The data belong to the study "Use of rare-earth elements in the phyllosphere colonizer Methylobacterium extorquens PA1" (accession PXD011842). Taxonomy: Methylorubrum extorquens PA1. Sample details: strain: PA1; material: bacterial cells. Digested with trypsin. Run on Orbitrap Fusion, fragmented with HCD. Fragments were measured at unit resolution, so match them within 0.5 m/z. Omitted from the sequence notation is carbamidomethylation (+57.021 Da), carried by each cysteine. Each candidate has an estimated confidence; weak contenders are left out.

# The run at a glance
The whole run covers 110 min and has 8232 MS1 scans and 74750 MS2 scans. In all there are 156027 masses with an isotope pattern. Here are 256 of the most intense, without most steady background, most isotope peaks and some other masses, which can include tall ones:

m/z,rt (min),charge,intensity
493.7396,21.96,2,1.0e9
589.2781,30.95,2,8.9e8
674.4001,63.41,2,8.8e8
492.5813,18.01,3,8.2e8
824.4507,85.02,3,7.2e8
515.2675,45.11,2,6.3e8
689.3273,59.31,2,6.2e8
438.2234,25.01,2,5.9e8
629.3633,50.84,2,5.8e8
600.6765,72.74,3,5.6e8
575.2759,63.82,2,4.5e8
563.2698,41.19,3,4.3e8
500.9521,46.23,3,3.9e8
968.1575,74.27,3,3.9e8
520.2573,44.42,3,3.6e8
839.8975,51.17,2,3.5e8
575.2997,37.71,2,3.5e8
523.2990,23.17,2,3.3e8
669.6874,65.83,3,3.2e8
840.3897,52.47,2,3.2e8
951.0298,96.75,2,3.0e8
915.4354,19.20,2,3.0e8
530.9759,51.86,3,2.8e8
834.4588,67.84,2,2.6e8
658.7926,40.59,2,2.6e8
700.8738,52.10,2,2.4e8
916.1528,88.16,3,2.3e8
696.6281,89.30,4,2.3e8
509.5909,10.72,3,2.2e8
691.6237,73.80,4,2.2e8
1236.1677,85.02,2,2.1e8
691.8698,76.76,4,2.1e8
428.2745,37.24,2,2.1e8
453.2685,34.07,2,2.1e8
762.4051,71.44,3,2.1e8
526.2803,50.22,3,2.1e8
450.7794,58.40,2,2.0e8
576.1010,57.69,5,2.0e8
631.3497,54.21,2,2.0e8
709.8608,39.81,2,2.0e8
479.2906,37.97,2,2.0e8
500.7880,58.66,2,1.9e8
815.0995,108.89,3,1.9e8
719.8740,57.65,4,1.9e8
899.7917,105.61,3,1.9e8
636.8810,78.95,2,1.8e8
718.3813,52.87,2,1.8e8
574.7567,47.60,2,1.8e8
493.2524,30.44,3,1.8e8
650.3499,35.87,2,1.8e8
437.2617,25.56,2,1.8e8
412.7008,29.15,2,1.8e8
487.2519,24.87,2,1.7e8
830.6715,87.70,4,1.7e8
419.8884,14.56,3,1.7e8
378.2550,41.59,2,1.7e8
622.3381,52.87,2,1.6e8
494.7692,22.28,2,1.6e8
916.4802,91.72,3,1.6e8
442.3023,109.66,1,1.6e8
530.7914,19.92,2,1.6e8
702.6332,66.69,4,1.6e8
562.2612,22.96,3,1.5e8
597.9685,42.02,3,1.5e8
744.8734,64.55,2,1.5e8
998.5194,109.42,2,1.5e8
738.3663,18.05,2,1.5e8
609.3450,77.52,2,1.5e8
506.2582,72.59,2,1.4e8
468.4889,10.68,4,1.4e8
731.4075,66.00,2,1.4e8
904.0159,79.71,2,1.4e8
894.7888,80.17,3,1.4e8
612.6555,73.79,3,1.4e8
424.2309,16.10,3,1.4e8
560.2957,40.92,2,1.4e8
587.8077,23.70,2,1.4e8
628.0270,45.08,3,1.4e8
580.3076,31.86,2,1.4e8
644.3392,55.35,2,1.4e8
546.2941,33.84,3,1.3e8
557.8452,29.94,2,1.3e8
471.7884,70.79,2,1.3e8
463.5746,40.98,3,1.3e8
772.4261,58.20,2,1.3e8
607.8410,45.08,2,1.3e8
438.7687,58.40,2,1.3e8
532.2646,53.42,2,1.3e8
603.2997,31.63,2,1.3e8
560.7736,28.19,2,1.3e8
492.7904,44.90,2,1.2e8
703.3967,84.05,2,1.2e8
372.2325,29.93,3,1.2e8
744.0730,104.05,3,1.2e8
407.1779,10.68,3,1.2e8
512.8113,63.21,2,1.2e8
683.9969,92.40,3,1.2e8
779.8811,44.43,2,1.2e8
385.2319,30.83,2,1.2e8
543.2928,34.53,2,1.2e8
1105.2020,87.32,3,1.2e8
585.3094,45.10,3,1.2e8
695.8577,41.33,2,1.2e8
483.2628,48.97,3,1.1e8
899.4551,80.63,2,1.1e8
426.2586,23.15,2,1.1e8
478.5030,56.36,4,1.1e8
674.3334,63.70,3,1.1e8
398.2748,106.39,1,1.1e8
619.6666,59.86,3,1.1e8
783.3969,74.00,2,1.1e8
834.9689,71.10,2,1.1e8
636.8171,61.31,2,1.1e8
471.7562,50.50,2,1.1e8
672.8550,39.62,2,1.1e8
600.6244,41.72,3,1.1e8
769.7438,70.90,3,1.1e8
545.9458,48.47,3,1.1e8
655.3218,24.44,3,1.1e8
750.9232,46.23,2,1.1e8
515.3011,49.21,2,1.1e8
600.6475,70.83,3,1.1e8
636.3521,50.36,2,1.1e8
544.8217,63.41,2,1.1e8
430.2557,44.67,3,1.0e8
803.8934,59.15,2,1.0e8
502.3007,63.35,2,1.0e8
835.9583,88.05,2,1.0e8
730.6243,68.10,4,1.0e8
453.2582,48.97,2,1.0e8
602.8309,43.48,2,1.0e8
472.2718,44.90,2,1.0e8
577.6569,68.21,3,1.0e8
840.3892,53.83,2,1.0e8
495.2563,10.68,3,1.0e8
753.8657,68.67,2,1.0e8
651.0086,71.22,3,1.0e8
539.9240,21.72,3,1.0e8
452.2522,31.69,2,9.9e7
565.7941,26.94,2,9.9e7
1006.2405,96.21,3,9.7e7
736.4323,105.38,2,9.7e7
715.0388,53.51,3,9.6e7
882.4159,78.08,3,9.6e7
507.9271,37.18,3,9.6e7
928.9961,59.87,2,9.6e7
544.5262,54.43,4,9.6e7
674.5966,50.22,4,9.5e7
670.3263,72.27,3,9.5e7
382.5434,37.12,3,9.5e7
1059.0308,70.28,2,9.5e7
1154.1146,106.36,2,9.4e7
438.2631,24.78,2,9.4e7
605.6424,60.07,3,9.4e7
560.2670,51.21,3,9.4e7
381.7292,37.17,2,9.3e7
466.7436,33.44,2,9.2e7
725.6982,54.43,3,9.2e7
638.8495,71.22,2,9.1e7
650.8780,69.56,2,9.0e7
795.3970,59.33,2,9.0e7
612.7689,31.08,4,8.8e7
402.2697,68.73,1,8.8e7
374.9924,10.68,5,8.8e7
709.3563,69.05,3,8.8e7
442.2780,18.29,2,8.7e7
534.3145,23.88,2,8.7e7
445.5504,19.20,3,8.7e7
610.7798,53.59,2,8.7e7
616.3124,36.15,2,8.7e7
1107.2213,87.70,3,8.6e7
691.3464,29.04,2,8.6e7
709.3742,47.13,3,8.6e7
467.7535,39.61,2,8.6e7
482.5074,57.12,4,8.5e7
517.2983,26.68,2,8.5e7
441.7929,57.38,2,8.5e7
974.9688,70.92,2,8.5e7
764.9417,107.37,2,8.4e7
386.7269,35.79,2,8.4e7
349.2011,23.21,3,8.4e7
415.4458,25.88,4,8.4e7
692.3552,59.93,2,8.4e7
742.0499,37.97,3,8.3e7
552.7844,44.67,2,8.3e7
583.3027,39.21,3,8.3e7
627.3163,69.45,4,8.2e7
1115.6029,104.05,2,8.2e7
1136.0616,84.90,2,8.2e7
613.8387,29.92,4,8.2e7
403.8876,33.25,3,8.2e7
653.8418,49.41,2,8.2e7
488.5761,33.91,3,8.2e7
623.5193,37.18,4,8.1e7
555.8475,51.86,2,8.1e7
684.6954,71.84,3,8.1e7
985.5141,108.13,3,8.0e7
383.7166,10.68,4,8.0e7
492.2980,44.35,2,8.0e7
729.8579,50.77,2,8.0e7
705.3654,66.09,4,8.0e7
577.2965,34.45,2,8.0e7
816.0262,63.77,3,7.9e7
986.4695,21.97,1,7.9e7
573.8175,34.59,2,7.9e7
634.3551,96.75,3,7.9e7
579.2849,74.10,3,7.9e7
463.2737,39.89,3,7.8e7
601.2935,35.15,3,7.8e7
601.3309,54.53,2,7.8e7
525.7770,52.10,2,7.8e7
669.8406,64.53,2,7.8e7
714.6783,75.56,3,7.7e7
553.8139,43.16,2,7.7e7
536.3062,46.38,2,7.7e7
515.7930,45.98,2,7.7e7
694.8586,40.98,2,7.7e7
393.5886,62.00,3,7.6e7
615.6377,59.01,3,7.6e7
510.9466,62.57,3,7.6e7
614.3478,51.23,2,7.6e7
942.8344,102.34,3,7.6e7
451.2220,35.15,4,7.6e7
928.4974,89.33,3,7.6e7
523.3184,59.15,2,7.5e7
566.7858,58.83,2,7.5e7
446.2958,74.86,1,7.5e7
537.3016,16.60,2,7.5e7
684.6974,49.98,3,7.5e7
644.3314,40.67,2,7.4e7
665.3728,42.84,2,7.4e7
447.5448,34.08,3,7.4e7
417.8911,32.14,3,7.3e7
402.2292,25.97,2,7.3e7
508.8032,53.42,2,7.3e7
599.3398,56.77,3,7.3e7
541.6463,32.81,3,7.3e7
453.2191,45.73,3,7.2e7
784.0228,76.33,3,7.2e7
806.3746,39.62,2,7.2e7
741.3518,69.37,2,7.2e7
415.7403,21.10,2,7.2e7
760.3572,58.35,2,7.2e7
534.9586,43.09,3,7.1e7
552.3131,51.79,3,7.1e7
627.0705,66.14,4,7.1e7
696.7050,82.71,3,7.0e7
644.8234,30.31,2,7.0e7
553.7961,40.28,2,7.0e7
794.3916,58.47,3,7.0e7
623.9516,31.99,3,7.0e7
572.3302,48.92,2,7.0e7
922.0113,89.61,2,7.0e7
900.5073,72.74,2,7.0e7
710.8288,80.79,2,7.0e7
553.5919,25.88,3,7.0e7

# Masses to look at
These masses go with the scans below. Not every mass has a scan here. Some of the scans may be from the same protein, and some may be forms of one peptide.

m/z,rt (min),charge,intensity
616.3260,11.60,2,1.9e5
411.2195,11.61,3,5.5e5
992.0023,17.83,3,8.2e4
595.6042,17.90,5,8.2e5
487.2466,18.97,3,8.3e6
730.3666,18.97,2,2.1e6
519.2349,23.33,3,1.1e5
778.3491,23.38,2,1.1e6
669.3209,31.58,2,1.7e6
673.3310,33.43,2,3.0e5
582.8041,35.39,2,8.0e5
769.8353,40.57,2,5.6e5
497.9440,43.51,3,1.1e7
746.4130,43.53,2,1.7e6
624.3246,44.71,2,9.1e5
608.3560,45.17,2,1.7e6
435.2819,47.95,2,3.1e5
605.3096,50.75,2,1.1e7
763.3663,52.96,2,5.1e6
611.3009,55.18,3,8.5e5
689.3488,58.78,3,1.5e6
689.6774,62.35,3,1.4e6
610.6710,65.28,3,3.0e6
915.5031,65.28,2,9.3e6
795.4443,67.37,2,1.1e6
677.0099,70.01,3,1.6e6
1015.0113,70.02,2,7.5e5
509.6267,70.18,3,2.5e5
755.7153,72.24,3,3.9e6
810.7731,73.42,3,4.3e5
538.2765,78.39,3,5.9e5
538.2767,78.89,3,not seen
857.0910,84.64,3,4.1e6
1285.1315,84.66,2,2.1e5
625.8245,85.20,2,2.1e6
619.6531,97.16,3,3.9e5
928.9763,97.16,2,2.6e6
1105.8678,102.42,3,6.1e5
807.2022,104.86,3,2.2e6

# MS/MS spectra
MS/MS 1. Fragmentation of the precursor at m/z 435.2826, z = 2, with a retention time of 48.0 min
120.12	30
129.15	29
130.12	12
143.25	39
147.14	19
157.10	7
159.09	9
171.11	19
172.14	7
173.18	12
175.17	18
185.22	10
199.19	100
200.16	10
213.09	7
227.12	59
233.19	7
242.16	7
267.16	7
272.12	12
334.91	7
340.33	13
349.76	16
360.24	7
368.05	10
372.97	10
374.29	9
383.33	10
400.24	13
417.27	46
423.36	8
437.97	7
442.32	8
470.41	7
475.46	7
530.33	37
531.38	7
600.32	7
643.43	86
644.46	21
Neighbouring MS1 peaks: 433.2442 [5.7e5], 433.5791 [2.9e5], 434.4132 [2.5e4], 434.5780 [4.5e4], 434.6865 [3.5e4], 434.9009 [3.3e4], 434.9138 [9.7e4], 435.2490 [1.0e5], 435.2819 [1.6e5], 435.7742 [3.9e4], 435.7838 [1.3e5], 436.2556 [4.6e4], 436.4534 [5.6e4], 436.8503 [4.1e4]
Putative peptide: LILIGNAR (0.99)
Fragment assignments: 199.19 (a2); 643.43 (y6); 227.12 (b2); 417.27 (y4); 530.33 (y5); 644.46 (y6 isotope); 175.17 (y1); 340.33 (b3); 400.24 (y4-NH3); 531.38 (y5 isotope); 360.24 (y3); 157.10 (y1-H2O)

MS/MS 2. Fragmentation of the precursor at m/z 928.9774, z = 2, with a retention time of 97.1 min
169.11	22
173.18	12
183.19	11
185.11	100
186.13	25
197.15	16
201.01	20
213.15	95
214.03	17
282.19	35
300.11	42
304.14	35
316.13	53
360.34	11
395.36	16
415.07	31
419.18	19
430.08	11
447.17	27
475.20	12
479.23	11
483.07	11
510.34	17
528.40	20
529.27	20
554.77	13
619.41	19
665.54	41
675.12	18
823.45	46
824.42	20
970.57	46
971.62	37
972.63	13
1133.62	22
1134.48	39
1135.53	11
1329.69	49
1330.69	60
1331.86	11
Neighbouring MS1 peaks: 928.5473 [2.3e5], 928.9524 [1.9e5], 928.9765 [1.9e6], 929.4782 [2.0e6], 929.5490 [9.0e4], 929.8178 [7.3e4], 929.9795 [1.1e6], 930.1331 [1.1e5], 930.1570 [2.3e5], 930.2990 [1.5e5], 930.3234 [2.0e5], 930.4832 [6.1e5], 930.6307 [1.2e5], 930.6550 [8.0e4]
Putative peptide: IVSLDPVYFGFTVDER (0.99)
Fragment assignments: 185.11 (a2); 213.15 (b2); 1329.69 (y11); 970.57 (y8); 823.45 (y7); 300.11 (b3); 665.54 (y11 2+); 282.19 (b3-H2O); 304.14 (y2); 1133.62 (y9); 824.42 (y7 isotope); 528.40 (b5); 619.41 (y5); 419.18 (y3); 510.34 (b5-H2O); 395.36 (b4-H2O)

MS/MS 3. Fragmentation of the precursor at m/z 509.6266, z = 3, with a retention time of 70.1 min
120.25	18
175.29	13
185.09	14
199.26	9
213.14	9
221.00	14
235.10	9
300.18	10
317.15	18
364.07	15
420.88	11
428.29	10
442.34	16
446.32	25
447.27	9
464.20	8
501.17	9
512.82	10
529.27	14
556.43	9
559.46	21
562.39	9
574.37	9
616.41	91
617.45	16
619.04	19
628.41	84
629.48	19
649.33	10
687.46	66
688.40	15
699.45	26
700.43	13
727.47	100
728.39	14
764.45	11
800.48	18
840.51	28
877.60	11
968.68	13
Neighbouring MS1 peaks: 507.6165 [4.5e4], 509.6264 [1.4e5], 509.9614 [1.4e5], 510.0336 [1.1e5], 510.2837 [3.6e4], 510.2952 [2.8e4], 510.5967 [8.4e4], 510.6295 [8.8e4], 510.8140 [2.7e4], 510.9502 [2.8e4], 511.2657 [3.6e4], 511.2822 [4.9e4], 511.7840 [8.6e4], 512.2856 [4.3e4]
Putative peptide: RGDLSVVLAGIEAAR (0.99)
Fragment assignments: 727.47 (b7); 616.41 (y6); 628.41 (b6); 687.46 (y7); 840.51 (b8); 446.32 (y4); 559.46 (y5); 629.48 (b6 isotope); 317.15 (y3); 800.48 (y8); 617.45 (y6 isotope); 442.34 (b4); 688.40 (y7 isotope); 728.39 (b7 isotope); 529.27 (b5); 175.29 (y1); 968.68 (b10); 420.88 (b8 2+); 428.29 (y4-H2O); 447.27 (y4 isotope)

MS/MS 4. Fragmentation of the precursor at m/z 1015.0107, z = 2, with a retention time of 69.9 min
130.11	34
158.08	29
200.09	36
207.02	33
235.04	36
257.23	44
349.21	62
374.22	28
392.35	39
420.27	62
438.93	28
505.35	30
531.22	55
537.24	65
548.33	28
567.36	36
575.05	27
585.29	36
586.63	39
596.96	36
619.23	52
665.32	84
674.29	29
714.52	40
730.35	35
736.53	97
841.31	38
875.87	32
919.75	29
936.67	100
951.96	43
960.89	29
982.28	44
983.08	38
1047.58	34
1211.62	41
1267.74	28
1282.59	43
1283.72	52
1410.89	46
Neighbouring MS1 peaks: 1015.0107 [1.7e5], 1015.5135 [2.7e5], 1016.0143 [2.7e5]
Putative peptide: AYNAQAQAFQSIAGAYVQK (0.99)
Fragment assignments: 936.67 (y9); 736.53 (y7); 665.32 (y6); 537.24 (y4); 349.21 (b3); 420.27 (b4); 531.22 (b5-NH3); 619.23 (b6); 1410.89 (y13); 257.23 (y2-H2O); 1282.59 (y12); 1211.62 (y11); 841.31 (y16 2+); 235.04 (b2); 730.35 (b7-NH3); 207.02 (a2); 548.33 (b5); 374.22 (y3)

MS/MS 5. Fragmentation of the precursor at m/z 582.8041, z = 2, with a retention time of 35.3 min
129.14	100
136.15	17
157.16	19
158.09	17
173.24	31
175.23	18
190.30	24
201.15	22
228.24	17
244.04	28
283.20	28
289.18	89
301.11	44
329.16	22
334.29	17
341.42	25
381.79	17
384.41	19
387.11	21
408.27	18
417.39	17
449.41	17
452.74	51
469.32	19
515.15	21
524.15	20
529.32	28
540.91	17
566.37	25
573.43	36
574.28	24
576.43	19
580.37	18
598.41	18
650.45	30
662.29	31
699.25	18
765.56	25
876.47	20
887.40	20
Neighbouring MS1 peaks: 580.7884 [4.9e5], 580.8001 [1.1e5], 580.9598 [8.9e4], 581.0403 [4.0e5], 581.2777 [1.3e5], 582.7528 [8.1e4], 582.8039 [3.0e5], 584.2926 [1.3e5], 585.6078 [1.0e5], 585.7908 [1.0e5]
Putative peptide: KGTLDFVDNR (0.99)
Fragment assignments: 289.18 (y2); 573.43 (precursor-H2O 2+); 662.29 (b6); 650.45 (y5); 765.56 (y6); 387.11 (y3-NH3); 515.15 (b5); 876.47 (b8); 157.16 (y1-H2O); 175.23 (y1)

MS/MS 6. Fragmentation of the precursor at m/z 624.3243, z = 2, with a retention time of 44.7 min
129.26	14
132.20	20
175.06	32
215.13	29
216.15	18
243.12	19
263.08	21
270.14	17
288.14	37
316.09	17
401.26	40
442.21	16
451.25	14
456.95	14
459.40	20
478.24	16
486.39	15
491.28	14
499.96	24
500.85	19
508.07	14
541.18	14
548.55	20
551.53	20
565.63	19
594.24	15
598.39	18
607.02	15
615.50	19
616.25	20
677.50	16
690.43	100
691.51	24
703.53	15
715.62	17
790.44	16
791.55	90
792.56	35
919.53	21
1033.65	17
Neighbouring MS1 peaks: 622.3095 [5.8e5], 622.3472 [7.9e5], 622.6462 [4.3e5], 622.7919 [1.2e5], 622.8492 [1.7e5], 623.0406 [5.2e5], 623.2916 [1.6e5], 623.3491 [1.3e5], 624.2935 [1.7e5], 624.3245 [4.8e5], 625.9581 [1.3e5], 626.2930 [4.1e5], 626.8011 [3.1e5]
Putative peptide: VDNQTGTMLLR (0.99)
Fragment assignments: 690.43 (y6); 791.55 (y7); 401.26 (y3); 288.14 (y2); 792.56 (y7 isotope); 175.06 (y1); 215.13 (b2); 691.51 (y6 isotope); 919.53 (y8); 598.39 (b6-NH3); 1033.65 (y9); 270.14 (y2-H2O); 541.18 (b5-NH3)

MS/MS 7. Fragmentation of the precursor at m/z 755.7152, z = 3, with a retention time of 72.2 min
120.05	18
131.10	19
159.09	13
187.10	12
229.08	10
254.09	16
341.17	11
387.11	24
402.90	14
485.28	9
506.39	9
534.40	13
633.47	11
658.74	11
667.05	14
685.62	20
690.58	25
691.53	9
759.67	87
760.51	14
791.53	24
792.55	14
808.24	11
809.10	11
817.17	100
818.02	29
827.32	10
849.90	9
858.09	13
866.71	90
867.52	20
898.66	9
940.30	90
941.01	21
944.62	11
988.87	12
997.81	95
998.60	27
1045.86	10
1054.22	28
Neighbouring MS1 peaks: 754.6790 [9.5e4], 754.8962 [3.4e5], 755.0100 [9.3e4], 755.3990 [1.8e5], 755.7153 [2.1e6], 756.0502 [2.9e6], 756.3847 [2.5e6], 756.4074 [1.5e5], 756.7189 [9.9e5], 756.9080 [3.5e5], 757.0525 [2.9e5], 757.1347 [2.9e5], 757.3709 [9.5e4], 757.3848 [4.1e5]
Putative peptide: GTLDFVDNRVDNQTGTMLLR (0.99)
Fragment assignments: 817.17 (y14 2+ or b15 2+); 997.81 (y17 2+); 940.30 (y16 2+); 866.71 (y15 2+); 759.67 (y13 2+); 1054.22 (y18 2+); 690.58 (y6); 791.53 (y7); 387.11 (b4); 131.10 (a2); 120.05 (imm(F)); 792.55 (y7 isotope); 159.09 (b2); 534.40 (b5); 633.47 (y5 or b6); 691.53 (y6 isotope)

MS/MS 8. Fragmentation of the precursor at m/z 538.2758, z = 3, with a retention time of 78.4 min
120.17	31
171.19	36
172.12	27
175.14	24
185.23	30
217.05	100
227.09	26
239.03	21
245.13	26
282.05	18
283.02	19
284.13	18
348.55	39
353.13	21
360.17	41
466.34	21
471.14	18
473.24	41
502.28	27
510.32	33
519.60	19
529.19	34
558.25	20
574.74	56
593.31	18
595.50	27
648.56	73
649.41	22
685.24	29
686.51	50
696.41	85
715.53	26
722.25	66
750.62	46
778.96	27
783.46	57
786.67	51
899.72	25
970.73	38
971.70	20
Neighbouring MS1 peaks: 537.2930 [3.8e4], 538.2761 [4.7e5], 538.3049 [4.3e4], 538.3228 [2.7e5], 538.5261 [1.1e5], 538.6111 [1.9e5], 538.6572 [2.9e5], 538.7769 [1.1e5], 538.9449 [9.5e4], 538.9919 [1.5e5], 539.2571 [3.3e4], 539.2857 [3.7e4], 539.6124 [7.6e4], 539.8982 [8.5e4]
Putative peptide: MIPFDLLSPETGHR (0.90)
Fragment assignments: 217.05 (a2); 696.41 (y6); 783.46 (y7); 120.17 (imm(F)); 185.23 (y3 2+); 685.24 (y12 2+); 227.09 (b2-H2O); 245.13 (b2); 175.14 (y1); 471.14 (b4-H2O)

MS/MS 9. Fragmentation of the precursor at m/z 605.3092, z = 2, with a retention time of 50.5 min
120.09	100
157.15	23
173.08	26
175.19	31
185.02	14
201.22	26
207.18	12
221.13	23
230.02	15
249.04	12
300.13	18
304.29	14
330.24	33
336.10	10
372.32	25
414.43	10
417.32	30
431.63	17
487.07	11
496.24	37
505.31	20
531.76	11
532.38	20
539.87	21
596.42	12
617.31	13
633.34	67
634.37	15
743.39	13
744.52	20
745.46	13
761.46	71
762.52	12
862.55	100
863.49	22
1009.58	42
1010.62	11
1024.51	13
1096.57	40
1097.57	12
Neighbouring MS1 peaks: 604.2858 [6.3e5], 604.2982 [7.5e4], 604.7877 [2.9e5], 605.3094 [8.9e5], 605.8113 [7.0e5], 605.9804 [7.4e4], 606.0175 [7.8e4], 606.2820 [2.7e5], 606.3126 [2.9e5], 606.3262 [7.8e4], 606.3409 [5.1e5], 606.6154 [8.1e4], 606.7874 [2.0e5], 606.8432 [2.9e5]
Putative peptide: LSFTQTDLER (0.99)
Fragment assignments: 120.09 (imm(F)); 862.55 (y7); 761.46 (y6); 633.34 (y5); 1009.58 (y8); 1096.57 (y9); 330.24 (b3-H2O); 175.19 (y1); 417.32 (y3); 201.22 (b2); 173.08 (a2); 372.32 (y6-H2O 2+); 157.15 (y1-H2O); 863.49 (y7 isotope); 539.87 (y9-H2O 2+); 532.38 (y4); 505.31 (y8 2+); 744.52 (y6-NH3); 634.37 (y5 isotope); 304.29 (y2); 743.39 (y6-H2O); 762.52 (y6 isotope); 1097.57 (y9 isotope); 596.42 (precursor-H2O 2+); 1010.62 (y8 isotope)

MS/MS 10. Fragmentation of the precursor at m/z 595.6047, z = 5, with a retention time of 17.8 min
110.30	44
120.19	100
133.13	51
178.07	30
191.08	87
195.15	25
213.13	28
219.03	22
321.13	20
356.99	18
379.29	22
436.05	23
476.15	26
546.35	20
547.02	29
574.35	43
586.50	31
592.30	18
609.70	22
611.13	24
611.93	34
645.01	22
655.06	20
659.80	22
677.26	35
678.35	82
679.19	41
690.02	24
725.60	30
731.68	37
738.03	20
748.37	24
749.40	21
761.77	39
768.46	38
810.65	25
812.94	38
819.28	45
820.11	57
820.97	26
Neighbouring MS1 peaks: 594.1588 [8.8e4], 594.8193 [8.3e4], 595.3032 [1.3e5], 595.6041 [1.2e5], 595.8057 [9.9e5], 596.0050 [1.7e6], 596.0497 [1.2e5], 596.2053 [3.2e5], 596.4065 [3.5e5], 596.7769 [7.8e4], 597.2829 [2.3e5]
Putative peptide: AFCCDECAEGHPDHAGCDHAGCSCHG (0.99)
Fragment assignments: 120.19 (imm(F)); 191.08 (a2); 678.35 (y19 3+); 819.28 (y15 2+); 110.30 (imm(H)); 812.94 (y22 3+); 731.68 (y20 3+); 677.26 (y6); 213.13 (y2); 476.15 (y13 3+); 195.15 (y2-H2O); 748.37 (y7); 645.01 (y12 2+); 379.29 (b3); 219.03 (b2)

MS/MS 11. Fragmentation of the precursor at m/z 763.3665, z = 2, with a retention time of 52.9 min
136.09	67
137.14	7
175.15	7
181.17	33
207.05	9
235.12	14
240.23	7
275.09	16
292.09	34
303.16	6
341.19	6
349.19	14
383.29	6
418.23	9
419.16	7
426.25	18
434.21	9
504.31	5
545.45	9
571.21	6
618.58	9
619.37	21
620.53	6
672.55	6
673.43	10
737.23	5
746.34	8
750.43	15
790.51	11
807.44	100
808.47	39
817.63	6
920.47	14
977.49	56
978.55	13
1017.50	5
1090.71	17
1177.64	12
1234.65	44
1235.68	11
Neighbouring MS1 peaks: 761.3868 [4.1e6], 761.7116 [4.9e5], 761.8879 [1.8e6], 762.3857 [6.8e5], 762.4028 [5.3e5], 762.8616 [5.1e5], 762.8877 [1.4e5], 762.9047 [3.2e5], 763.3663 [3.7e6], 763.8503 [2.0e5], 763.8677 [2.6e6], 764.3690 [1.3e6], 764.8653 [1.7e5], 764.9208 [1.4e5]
Putative peptide: YQGSLGIGMGQMQR (0.99)
Fragment assignments: 807.44 (y7); 977.49 (y9); 1234.65 (y12); 808.47 (y7 isotope); 292.09 (b2); 619.37 (y5); 1090.71 (y10); 275.09 (b2-NH3); 750.43 (y6); 920.47 (y8); 349.19 (b3); 978.55 (y9 isotope); 1177.64 (y11); 1235.68 (y12 isotope); 434.21 (y3); 418.23 (b4-H2O); 175.15 (y1); 620.53 (y5 isotope); 303.16 (y2)

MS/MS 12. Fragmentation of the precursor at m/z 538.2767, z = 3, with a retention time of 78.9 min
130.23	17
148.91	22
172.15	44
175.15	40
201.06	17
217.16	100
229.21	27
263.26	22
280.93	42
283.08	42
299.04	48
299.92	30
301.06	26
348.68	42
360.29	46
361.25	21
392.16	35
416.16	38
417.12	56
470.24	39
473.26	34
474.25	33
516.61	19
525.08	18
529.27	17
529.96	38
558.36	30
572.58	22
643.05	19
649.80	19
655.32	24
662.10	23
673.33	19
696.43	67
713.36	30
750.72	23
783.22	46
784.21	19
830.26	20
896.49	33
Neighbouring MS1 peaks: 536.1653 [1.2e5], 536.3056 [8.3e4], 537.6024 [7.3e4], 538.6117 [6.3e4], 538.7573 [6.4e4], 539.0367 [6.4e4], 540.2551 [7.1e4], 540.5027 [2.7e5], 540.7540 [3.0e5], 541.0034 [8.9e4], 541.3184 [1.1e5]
Putative peptide: MIPFDLLSPETGHR (0.90)
Fragment assignments: 217.16 (a2); 696.43 (y6); 348.68 (y6 2+); 175.15 (y1); 470.24 (y4); 416.16 (b7 2+); 392.16 (y7 2+); 896.49 (y8); 572.58 (b10 2+)

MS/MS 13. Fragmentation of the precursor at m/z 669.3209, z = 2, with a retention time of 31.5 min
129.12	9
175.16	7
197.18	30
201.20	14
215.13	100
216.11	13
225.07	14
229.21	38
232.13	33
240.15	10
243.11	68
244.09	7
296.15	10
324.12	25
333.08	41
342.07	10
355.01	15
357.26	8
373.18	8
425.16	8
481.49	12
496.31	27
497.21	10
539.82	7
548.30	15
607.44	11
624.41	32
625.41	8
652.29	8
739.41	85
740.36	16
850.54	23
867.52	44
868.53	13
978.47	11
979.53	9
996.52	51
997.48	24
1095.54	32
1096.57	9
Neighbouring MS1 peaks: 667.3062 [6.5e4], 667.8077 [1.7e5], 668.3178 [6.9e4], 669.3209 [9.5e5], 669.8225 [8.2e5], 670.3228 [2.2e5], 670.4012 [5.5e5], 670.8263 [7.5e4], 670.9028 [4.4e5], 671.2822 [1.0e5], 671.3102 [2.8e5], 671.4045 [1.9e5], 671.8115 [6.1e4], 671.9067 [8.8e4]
Putative peptide: EIVEQDQYTGR (0.99)
Fragment assignments: 215.13 (a2); 739.41 (y6); 243.11 (b2); 996.52 (y8); 867.52 (y7); 333.08 (y3); 232.13 (y2); 1095.54 (y9); 624.41 (y5); 496.31 (y4); 324.12 (b3-H2O); 997.48 (y8 isotope); 740.36 (y6 isotope); 548.30 (y9 2+); 225.07 (b2-H2O); 868.53 (y7 isotope); 978.47 (y8-H2O); 497.21 (y4 isotope); 1096.57 (y9 isotope); 979.53 (y8-H2O isotope); 625.41 (y5 isotope); 175.16 (y1)

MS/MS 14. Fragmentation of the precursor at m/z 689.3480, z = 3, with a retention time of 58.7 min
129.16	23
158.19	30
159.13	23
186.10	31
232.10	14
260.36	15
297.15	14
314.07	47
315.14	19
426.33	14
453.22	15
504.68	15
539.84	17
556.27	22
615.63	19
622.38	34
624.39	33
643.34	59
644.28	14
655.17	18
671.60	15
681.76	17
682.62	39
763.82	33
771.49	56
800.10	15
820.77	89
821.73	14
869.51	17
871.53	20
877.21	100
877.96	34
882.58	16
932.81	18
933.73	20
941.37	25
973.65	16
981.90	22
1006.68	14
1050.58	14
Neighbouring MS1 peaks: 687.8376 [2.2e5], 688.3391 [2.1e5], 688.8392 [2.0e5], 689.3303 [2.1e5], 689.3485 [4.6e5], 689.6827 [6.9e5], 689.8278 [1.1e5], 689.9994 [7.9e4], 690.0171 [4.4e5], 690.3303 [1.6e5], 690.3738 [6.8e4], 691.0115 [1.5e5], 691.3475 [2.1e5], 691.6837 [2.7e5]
Putative peptide: NAQLNYDFTEVKSPINGR (0.99)
Fragment assignments: 877.21 (y15 2+); 820.77 (y14 2+); 643.34 (y6); 771.49 (y7); 314.07 (b3); 624.39 (y11 2+); 763.82 (y13 2+); 186.10 (b2); 941.37 (y16 2+); 556.27 (y5); 681.76 (y12 2+); 644.28 (y6 isotope); 297.15 (b3-NH3); 232.10 (y2)

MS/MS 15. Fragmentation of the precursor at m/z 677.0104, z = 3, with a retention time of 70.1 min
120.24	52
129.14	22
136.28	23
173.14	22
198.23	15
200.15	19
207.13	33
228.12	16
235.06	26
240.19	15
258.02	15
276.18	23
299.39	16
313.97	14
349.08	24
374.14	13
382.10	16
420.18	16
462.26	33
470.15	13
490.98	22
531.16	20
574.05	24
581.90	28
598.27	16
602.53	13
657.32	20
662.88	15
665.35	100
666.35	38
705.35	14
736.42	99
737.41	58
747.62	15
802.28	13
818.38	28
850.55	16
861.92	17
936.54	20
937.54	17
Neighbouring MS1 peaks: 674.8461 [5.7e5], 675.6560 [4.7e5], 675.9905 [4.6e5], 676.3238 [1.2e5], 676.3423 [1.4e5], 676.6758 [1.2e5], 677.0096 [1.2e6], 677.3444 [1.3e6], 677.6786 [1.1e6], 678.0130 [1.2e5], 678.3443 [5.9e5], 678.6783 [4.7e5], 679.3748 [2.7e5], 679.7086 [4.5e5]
Same neutral mass as scan 4, in a different charge state and at about the same time. The peaks in common include that scan's b2, b3, b4, y3, y6, y7 and y9.
Putative peptide: AYNAQAQAFQSIAGAYVQK (0.99)
Fragment assignments: 665.35 (y6); 736.42 (y7); 737.41 (y7 isotope); 120.24 (imm(F)); 666.35 (y6 isotope); 207.13 (a2); 818.38 (b8); 581.90 (b11-H2O 2+); 235.06 (b2); 349.08 (b3); 129.14 (y1-H2O); 936.54 (y9); 531.16 (b5-NH3); 420.18 (b4); 374.14 (y3)

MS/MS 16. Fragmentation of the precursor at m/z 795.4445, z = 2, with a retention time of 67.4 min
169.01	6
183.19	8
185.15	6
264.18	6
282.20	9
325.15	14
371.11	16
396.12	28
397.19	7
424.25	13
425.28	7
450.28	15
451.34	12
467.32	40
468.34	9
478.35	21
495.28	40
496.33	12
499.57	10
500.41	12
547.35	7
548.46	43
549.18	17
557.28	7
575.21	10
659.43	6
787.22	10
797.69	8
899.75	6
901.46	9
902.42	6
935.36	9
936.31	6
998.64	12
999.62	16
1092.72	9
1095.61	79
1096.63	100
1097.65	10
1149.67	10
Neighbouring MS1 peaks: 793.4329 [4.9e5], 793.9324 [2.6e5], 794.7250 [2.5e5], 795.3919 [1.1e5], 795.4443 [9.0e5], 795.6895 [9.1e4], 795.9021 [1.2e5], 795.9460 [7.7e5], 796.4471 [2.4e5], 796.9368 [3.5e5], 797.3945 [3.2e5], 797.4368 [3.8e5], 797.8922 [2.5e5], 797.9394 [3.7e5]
Putative peptide: APLNVPPPAGPSFGIR (0.90)
Fragment assignments: 1095.61 (y11); 548.46 (y11 2+); 495.28 (b5); 467.32 (a5); 396.12 (b4); 478.35 (b5-NH3); 496.33 (b5 isotope); 998.64 (y10); 575.21 (b6-NH3); 901.46 (y9); 282.20 (b3); 397.19 (b4 isotope); 902.42 (y9 isotope); 264.18 (b3-H2O); 659.43 (y6-NH3); 169.01 (b2)

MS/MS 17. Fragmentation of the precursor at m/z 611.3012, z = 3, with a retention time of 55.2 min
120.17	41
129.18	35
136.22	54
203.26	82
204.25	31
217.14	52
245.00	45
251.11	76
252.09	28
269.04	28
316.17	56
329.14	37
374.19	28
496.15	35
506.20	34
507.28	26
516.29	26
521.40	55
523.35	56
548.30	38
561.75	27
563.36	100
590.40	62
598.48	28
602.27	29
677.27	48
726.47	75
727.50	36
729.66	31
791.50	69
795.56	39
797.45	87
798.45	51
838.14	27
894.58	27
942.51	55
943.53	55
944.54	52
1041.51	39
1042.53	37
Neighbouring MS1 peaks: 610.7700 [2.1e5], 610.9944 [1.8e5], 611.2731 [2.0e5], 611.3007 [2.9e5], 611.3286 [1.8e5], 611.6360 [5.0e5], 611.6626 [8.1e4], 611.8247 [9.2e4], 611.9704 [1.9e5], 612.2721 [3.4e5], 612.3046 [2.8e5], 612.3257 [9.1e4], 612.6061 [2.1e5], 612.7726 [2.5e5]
Putative peptide: HSLANPGNPFAYGPYAR (0.99)
Fragment assignments: 563.36 (y5); 797.45 (y7); 726.47 (y6); 791.50 (b8); 523.35 (b5); 521.40 (y9 2+); 136.22 (imm(Y)); 798.45 (y7 isotope); 677.27 (b7); 120.17 (imm(F)); 1041.51 (y9); 727.50 (y6 isotope); 506.20 (y4); 602.27 (b6-H2O); 598.48 (y11-NH3 2+)

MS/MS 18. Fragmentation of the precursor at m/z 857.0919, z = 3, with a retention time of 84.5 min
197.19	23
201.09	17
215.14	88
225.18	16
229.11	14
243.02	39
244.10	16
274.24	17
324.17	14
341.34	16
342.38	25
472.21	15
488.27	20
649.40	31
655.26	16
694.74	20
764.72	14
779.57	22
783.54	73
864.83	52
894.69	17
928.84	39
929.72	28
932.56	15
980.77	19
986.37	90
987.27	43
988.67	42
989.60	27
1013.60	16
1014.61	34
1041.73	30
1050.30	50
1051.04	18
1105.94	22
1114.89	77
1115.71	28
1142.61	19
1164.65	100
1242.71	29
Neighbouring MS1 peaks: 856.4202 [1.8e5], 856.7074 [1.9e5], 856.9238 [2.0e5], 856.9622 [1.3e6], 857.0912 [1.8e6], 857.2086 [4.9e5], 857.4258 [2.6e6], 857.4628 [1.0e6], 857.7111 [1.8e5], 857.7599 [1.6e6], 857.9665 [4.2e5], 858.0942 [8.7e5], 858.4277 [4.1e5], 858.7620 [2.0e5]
Putative peptide: EIVEQDQYTGRFDPIEFVEVR (0.90)
Fragment assignments: 986.37 (y16 2+); 215.14 (a2); 1114.89 (y18 2+); 864.83 (y14 2+); 1050.30 (y17 2+); 988.67 (y8); 243.02 (b2); 928.84 (y15 2+); 649.40 (y5); 989.60 (y8 isotope); 342.38 (b3); 274.24 (y2); 225.18 (b2-H2O); 324.17 (b3-H2O)

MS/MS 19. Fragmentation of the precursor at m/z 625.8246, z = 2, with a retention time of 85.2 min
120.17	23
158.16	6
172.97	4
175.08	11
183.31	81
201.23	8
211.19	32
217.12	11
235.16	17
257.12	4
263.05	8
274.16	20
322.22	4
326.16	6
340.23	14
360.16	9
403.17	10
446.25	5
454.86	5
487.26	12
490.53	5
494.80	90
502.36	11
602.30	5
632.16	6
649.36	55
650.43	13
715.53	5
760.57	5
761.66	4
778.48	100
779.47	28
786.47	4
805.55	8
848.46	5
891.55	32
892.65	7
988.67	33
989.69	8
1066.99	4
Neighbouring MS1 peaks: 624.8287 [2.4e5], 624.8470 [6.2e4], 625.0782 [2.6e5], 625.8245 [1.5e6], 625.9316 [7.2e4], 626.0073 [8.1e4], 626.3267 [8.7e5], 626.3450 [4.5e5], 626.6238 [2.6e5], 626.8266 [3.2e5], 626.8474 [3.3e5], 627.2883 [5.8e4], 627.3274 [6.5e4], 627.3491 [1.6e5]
Compared with scan 18, the neutral mass is about 1318.62 Da lighter. Shared peaks include scan 18's y2, y5 and y8.
Putative peptide: FDPIEFVEVR (0.99)
Fragment assignments: 778.48 (y6); 494.80 (y8 2+); 649.36 (y5); 988.67 (y8); 891.55 (y7); 779.47 (y6 isotope); 274.16 (y2); 235.16 (a2); 650.43 (y5 isotope); 502.36 (y4); 175.08 (y1); 403.17 (y3); 360.16 (b3); 263.05 (b2); 989.69 (y8 isotope); 892.65 (y7 isotope); 158.16 (y1-NH3); 760.57 (y6-H2O); 848.46 (b7); 602.30 (b5); 446.25 (y7 2+); 257.12 (y2-NH3)

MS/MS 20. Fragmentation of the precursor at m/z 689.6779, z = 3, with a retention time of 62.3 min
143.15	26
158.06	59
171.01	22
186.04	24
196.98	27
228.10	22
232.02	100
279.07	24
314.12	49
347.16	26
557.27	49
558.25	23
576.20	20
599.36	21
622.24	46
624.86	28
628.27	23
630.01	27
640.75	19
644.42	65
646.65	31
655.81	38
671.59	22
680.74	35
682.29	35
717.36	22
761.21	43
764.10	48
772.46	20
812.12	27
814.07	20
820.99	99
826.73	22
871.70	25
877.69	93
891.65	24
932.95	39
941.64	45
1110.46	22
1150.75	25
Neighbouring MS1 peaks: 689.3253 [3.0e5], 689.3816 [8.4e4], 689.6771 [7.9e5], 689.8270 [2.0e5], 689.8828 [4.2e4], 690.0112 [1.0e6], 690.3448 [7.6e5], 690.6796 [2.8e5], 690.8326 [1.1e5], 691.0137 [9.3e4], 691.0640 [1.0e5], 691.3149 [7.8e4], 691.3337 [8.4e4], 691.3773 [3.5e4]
Relative to scan 14, the neutral mass is about 0.99 Da heavier. Recurring here: scan 14's b2, b3, y2, y11 2+, y13 2+, y14 2+, y15 2+ and y16 2+.
Putative peptide: NAQLNYDFTEVKSPIN[Deamidated]GR (0.99)
Fragment assignments: 232.02 (y2); 820.99 (y14 2+); 877.69 (y15 2+); 644.42 (y6); 158.06 (a2); 314.12 (b3); 557.27 (y5); 764.10 (y13 2+); 941.64 (y16 2+); 682.29 (y12 2+); 624.86 (y11 2+); 812.12 (y14-H2O 2+); 347.16 (y3); 186.04 (b2); 279.07 (y5 2+); 558.25 (y5 isotope); 628.27 (y16 3+); 772.46 (y7)

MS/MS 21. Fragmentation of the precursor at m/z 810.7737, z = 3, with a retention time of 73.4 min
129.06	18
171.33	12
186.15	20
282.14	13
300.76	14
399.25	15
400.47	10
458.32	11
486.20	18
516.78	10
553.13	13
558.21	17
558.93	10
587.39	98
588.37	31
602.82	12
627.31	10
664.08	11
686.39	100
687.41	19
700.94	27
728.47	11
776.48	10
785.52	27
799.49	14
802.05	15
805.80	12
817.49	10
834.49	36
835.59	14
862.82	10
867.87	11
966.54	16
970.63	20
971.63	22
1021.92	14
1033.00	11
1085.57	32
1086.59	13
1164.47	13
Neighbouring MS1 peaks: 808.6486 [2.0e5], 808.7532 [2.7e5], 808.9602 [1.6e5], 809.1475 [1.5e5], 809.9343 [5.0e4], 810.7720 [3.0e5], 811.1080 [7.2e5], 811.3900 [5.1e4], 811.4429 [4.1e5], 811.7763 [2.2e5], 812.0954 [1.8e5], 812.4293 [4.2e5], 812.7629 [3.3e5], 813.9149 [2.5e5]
Putative peptide: YGKPAFGLPTTVIDGQVVPVSER (0.90)
Fragment assignments: 686.39 (y6); 587.39 (y5); 834.49 (b8); 1085.57 (y10); 588.37 (y5 isotope); 785.52 (y7); 970.63 (y9); 687.41 (y6 isotope); 835.59 (b8 isotope); 1086.59 (y10 isotope); 817.49 (b8-NH3); 516.78 (b10 2+)

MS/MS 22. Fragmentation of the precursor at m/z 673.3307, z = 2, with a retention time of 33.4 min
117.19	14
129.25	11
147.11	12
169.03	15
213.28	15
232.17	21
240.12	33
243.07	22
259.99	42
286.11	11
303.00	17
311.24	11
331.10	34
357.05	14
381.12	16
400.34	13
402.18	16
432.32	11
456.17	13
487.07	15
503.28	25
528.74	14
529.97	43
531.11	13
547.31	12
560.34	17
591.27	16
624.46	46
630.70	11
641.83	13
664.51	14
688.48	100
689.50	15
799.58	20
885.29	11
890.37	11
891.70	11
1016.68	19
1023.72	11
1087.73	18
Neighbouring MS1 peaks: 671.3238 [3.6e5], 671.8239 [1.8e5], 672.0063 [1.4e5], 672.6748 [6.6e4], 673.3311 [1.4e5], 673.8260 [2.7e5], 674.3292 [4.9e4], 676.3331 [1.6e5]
Putative peptide: SPTAVNCLAQER (0.90)
Fragment assignments: 503.28 (y4); 664.51 (precursor-H2O 2+); 357.05 (b4); 456.17 (b5); 432.32 (y3); 890.37 (y7); 286.11 (b3)

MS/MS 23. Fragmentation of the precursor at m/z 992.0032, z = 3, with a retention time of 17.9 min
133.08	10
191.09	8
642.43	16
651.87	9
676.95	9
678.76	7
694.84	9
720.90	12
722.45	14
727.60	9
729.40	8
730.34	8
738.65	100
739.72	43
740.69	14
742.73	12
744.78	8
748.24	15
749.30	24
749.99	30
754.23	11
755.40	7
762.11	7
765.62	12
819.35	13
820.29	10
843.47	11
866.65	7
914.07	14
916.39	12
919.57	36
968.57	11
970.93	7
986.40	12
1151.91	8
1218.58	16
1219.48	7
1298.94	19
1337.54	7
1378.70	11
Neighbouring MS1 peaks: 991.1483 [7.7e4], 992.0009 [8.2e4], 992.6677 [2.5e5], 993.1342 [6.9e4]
The same neutral mass as scan 10, in a different charge state and at about the same time. Shared peaks include scan 10's y6, y7 and y15 2+.
Putative peptide: AFCCDECAEGHPDHAGCDHAGCSCHG (0.90)
Fragment assignments: 919.57 (y24 3+); 1218.58 (y22 2+); 748.24 (y7); 819.35 (y15 2+); 916.39 (y17 2+); 968.57 (y25 3+); 1378.70 (y24 2+); 676.95 (y6); 730.34 (y7-H2O); 191.09 (a2); 1151.91 (y21-H2O 2+); 762.11 (y14-H2O 2+); 1337.54 (b11)

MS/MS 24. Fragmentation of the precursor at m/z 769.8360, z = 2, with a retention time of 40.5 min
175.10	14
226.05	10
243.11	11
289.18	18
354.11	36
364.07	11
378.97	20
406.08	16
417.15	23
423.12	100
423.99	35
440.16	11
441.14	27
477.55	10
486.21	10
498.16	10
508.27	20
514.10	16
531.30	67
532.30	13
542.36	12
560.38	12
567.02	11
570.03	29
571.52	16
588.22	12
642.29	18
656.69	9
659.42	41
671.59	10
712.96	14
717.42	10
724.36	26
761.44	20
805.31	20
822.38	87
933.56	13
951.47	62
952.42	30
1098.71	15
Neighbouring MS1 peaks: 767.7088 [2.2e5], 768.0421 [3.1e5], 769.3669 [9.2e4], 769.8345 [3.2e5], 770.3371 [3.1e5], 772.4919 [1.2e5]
Putative peptide: [Gln->pyro-Glu]-QNQSFEYQNQNR (0.99)
Fragment assignments: 423.12 (b4-H2O); 822.38 (y6); 531.30 (y4); 951.47 (y7); 659.42 (y5); 354.11 (b3); 423.99 (b4-H2O isotope); 952.42 (y7 isotope); 441.14 (b4); 417.15 (y3); 642.29 (y5-NH3); 289.18 (y2); 175.10 (y1); 532.30 (y4 isotope); 588.22 (b5); 717.42 (b6); 226.05 (b2)

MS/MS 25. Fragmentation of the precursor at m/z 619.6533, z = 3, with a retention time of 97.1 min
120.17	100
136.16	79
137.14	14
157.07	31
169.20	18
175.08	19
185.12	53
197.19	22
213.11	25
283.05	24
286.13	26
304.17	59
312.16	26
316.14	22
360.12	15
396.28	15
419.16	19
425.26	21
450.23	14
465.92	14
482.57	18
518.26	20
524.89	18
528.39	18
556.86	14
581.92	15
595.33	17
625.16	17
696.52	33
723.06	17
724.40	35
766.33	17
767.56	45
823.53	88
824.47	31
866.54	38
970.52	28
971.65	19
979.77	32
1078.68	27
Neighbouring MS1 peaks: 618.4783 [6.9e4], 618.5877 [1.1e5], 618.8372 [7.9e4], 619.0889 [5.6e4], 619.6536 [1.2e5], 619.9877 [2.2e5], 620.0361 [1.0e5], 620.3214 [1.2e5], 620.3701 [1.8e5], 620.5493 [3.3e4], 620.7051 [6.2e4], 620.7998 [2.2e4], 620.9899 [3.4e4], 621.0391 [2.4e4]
The same neutral mass as scan 2, in a different charge state and at about the same time. Recurring here: scan 2's b2, b5, y2, y3 and y8.
Putative peptide: IVSLDPVYFGFTVDER (0.99)
Fragment assignments: 120.17 (imm(F)); 136.16 (imm(Y)); 304.17 (y2); 185.12 (a2); 724.40 (b7); 157.07 (y1-H2O); 970.52 (y8); 286.13 (y2-H2O); 213.11 (b2); 518.26 (y4); 419.16 (y3); 971.65 (y8 isotope); 175.08 (y1); 528.39 (b5); 766.33 (y6); 723.06 (y12 2+)

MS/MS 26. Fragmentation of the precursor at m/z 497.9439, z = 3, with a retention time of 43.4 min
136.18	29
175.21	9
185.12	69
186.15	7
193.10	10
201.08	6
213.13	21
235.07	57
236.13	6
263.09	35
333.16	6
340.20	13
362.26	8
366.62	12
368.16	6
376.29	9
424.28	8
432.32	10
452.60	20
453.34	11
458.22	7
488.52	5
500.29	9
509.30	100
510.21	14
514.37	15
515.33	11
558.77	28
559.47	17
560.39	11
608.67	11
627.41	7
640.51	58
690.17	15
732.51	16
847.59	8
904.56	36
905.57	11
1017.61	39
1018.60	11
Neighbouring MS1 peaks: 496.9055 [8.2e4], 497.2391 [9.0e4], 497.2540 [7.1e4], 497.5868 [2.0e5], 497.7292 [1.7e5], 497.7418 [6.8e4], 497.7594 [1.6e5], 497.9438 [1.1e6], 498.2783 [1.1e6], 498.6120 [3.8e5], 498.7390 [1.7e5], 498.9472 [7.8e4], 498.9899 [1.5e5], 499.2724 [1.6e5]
Putative peptide: IVYVLGDGDKVSAR (0.99)
Fragment assignments: 509.30 (y10 2+); 185.12 (a2); 640.51 (y12 2+); 1017.61 (y10); 904.56 (y9); 136.18 (imm(Y)); 558.77 (y11 2+); 213.13 (b2); 452.60 (y9 2+); 732.51 (y7); 690.17 (y13 2+); 340.20 (y10 3+); 366.62 (y7 2+); 1018.60 (y10 isotope); 905.57 (y9 isotope); 560.39 (y5); 432.32 (y4); 376.29 (b3); 175.21 (y1); 500.29 (y10-H2O 2+); 424.28 (y8 2+); 847.59 (y8); 627.41 (b6-H2O); 333.16 (y3)

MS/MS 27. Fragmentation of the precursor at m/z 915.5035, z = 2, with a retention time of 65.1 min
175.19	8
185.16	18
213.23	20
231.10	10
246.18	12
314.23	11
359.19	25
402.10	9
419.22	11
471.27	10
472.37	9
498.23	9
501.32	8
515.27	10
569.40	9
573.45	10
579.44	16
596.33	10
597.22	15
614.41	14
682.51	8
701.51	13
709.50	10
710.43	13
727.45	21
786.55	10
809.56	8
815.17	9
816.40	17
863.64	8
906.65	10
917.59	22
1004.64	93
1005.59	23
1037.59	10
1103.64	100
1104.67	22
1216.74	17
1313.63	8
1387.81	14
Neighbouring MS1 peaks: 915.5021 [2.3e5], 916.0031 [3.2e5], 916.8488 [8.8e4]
Putative peptide: LVTEGNIVSTDQTILAR (0.99)
Fragment assignments: 1103.64 (y10); 1004.64 (y9); 359.19 (y3); 1005.59 (y9 isotope); 917.59 (y8); 1104.67 (y10 isotope); 727.45 (b7); 213.23 (b2); 185.16 (a2); 816.40 (y7); 1216.74 (y11); 597.22 (b6-NH3); 614.41 (b6); 1387.81 (y13); 701.51 (y6); 710.43 (b7-NH3); 246.18 (y2); 314.23 (b3); 596.33 (b6-H2O); 906.65 (precursor-H2O 2+); 709.50 (b7-H2O); 573.45 (y5); 472.37 (y4); 175.19 (y1); 1313.63 (y12-NH3)

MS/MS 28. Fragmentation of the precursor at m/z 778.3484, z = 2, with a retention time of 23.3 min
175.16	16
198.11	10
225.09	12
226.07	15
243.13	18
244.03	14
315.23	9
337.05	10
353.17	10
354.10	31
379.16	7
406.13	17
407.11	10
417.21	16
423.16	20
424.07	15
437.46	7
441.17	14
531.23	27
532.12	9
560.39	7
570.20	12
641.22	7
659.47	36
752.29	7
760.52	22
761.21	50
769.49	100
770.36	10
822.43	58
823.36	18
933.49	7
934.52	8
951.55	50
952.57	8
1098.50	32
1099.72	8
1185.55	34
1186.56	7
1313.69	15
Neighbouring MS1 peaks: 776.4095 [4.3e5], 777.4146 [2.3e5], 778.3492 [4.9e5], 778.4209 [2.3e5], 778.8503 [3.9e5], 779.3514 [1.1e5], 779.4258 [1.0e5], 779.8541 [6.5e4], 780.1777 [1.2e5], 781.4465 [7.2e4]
Compared with scan 24, this peptide measures about 17.02 Da heavier. Shared peaks include scan 24's y1, y3, y4, y5, y6 and y7. Shifted by that mass: scan 24's b2 to 243.13.
Putative peptide: QNQSFEYQNQNR (0.99)
Fragment assignments: 769.49 (precursor-H2O 2+); 822.43 (y6); 951.55 (y7); 659.47 (y5); 1185.55 (y9); 1098.50 (y8); 354.10 (b3-NH3); 531.23 (y4); 823.36 (y6 isotope); 243.13 (b2); 175.16 (y1); 417.21 (y3); 1313.69 (y10); 226.07 (b2-NH3); 441.17 (b4-NH3); 225.09 (b2-H2O); 353.17 (b3-H2O); 532.12 (y4 isotope); 952.57 (y7 isotope); 934.52 (y7-NH3); 933.49 (y7-H2O); 641.22 (y5-H2O); 1186.56 (y9 isotope)

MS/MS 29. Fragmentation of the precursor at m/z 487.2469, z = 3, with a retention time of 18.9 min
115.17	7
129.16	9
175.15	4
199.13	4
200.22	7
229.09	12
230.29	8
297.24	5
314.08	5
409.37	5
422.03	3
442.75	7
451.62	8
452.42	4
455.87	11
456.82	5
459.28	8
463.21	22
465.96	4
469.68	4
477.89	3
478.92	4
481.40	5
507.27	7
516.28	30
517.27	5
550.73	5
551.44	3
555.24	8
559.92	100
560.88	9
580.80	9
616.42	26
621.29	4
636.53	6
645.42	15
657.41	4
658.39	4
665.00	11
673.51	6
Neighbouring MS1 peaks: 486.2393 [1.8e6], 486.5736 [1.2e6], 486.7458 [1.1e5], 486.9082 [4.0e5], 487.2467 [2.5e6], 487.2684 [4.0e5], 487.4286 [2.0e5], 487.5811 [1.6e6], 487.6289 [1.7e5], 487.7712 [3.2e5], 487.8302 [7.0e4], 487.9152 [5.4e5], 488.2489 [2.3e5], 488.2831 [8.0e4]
Putative peptide: GGNISEQVTDQRR (0.99)
Fragment assignments: 559.92 (y9 2+); 516.28 (y8 2+); 616.42 (y10 2+); 229.09 (b3); 459.28 (y3); 673.51 (y11 2+); 175.15 (y1); 657.41 (y5-H2O)

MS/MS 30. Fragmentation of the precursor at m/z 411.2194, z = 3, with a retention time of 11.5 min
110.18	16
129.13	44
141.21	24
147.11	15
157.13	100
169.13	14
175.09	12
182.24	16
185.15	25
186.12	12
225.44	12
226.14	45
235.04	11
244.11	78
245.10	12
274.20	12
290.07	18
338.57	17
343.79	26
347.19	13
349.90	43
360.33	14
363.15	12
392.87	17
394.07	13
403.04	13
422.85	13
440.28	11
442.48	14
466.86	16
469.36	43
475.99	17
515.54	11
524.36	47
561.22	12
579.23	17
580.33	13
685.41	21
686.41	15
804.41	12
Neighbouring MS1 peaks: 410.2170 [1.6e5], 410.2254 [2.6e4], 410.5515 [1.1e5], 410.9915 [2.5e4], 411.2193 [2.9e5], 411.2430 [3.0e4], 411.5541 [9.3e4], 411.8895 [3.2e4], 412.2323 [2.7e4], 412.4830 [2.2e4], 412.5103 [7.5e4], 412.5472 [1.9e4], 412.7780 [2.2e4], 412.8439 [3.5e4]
Putative peptide: ALPAGHSEPQPK (0.99)
Fragment assignments: 157.13 (a2); 244.11 (y2); 524.36 (y10 2+); 226.14 (y2-H2O); 129.13 (y1-H2O); 469.36 (y4); 349.90 (y10 3+); 185.15 (b2); 685.41 (y6); 475.99 (y9 2+); 110.18 (imm(H)); 466.86 (y9-H2O 2+); 147.11 (y1); 274.20 (b6 2+); 804.41 (y7-H2O); 440.28 (y8 2+)

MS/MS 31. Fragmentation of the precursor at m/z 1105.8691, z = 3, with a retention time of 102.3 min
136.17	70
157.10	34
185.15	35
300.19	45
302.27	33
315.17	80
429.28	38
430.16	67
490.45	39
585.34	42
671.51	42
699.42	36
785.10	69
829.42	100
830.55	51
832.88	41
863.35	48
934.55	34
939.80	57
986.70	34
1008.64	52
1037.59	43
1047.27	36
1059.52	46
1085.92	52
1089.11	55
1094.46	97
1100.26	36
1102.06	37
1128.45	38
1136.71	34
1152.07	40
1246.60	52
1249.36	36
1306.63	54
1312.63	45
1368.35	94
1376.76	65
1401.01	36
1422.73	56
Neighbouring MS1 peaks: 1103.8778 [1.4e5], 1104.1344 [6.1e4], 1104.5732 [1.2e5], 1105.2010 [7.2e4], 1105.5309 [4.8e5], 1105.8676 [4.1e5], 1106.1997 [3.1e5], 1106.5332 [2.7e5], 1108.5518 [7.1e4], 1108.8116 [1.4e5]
Putative peptide: no reliable match

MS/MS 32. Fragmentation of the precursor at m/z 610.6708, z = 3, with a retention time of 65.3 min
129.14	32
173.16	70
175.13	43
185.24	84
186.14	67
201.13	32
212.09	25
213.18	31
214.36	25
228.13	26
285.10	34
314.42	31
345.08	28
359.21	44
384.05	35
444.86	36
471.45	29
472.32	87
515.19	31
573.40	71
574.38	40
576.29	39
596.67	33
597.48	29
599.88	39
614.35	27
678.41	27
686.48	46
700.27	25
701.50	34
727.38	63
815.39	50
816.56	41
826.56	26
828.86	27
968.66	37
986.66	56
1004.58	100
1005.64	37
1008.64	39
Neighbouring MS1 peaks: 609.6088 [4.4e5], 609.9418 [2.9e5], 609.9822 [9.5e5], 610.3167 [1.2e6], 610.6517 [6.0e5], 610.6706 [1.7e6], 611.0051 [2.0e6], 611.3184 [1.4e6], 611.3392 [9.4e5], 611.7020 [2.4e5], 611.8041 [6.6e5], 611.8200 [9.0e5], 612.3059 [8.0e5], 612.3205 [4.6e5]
The same neutral mass as scan 27, at another charge and at about the same time. Recurring here: that scan's b6, b7, y1, y3, y4, y5, y6 and y9.
Putative peptide: LVTEGNIVSTDQTILAR (0.99)
Fragment assignments: 1004.58 (y9); 472.32 (y4); 185.24 (a2); 573.40 (y5); 727.38 (b7); 359.21 (y3); 175.13 (y1); 1005.64 (y9 isotope); 701.50 (y6); 213.18 (b2); 614.35 (b6); 828.86 (b16 2+); 826.56 (b8); 228.13 (y2-H2O)

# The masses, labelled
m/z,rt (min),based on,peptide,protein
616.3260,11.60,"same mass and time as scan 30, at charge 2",ALPAGHSEPQPK,Polyhydroxyalkanoate depolymerase (A0AAX3WGD9)
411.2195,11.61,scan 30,ALPAGHSEPQPK,Polyhydroxyalkanoate depolymerase (A0AAX3WGD9)
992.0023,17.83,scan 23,AFCCDECAEGHPDHAGCDHAGCSCHG,Metallothionein (A0A1S1P269)
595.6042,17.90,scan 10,AFCCDECAEGHPDHAGCDHAGCSCHG,Metallothionein (A0A1S1P269)
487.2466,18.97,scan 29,GGNISEQVTDQRR,"RND efflux transporter, MFP subunit (A0A1P8QN76)"
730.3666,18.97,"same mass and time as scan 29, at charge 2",GGNISEQVTDQRR,"RND efflux transporter, MFP subunit (A0A1P8QN76)"
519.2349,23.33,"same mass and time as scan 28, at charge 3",QNQSFEYQNQNR,Uncharacterized protein (A0A2N9AZL9)
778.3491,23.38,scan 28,QNQSFEYQNQNR,Uncharacterized protein (A0A2N9AZL9)
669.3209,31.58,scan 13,EIVEQDQYTGR,"RND efflux transporter, MFP subunit (A0A1P8QN76)"
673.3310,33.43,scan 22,SPTAVNCLAQER,Polyhydroxyalkanoate depolymerase (A0AAX3WGD9)
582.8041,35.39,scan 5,KGTLDFVDNR,"RND efflux transporter, MFP subunit (A0A1P8QN76)"
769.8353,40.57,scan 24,[Gln->pyro-Glu]-QNQSFEYQNQNR,Uncharacterized protein (A0A2N9AZL9)
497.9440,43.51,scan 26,IVYVLGDGDKVSAR,"RND efflux transporter, MFP subunit (A0A1P8QN76)"
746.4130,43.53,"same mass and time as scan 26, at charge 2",IVYVLGDGDKVSAR,"RND efflux transporter, MFP subunit (A0A1P8QN76)"
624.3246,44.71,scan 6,VDNQTGTMLLR,"RND efflux transporter, MFP subunit (A0A1P8QN76)"
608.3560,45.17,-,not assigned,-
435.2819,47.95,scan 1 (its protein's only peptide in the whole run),LILIGNAR,motA (rests on one peptide)
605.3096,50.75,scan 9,LSFTQTDLER,"RND efflux transporter, MFP subunit (A0A1P8QN76)"
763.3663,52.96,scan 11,YQGSLGIGMGQMQR,"RND efflux transporter, MFP subunit (A0A1P8QN76)"
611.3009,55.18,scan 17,HSLANPGNPFAYGPYAR,Polyhydroxyalkanoate depolymerase (A0AAX3WGD9)
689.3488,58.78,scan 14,NAQLNYDFTEVKSPINGR,"RND efflux transporter, MFP subunit (A0A1P8QN76)"
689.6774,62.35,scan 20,NAQLNYDFTEVKSPIN[Deamidated]GR,"RND efflux transporter, MFP subunit (A0A1P8QN76)"
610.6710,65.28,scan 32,LVTEGNIVSTDQTILAR,"RND efflux transporter, MFP subunit (A0A1P8QN76)"
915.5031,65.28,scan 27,LVTEGNIVSTDQTILAR,"RND efflux transporter, MFP subunit (A0A1P8QN76)"
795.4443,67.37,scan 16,APLNVPPPAGPSFGIR,Uncharacterized protein (A0A2N9AZL9)
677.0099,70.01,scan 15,AYNAQAQAFQSIAGAYVQK,Uncharacterized protein (A0A2N9AIS0)
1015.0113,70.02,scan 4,AYNAQAQAFQSIAGAYVQK,Uncharacterized protein (A0A2N9AIS0)
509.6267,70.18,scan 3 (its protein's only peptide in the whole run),RGDLSVVLAGIEAAR,moaA (rests on one peptide)
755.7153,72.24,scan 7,GTLDFVDNRVDNQTGTMLLR,"RND efflux transporter, MFP subunit (A0A1P8QN76)"
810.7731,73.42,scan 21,YGKPAFGLPTTVIDGQVVPVSER,a variant or close relative of Polyhydroxyalkanoate depolymerase (A0AAX3WGD9)
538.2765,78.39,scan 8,MIPFDLLSPETGHR,Class I SAM-dependent methyltransferase (A0AAX3W958)
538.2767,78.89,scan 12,MIPFDLLSPETGHR,Class I SAM-dependent methyltransferase (A0AAX3W958)
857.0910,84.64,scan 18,EIVEQDQYTGRFDPIEFVEVR,"RND efflux transporter, MFP subunit (A0A1P8QN76)"
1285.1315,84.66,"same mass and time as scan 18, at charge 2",EIVEQDQYTGRFDPIEFVEVR,"RND efflux transporter, MFP subunit (A0A1P8QN76)"
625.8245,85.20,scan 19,FDPIEFVEVR,"RND efflux transporter, MFP subunit (A0A1P8QN76)"
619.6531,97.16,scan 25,IVSLDPVYFGFTVDER,"RND efflux transporter, MFP subunit (A0A1P8QN76)"
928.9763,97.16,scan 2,IVSLDPVYFGFTVDER,"RND efflux transporter, MFP subunit (A0A1P8QN76)"
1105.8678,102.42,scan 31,not assigned,-
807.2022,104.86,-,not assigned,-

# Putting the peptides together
- Scans 2, 5, 6, 7, 9, 11, 13, 14, 18, 19, 20, 25, 26, 27, 29 and 32: 13 peptides of RND efflux transporter, MFP subunit (TK0001_0802, A0A1P8QN76, Methylorubrum extorquens). These scans cover residues 46-66, 116-125, 132-144, 163-180, 185-217, 222-235, 254-274 and 318-331 of its 381 residues.
- Scans 16, 24 and 28: 2 peptides of Uncharacterized protein (TK0001_6202, A0A2N9AZL9, Methylorubrum extorquens). These scans cover residues 41-52 and 72-87 of its 88 residues.
- Scans 17, 21, 22 and 30: 4 peptides of Polyhydroxyalkanoate depolymerase (KEC54_03285, A0AAX3WGD9, Methylorubrum extorquens) or of its close relatives.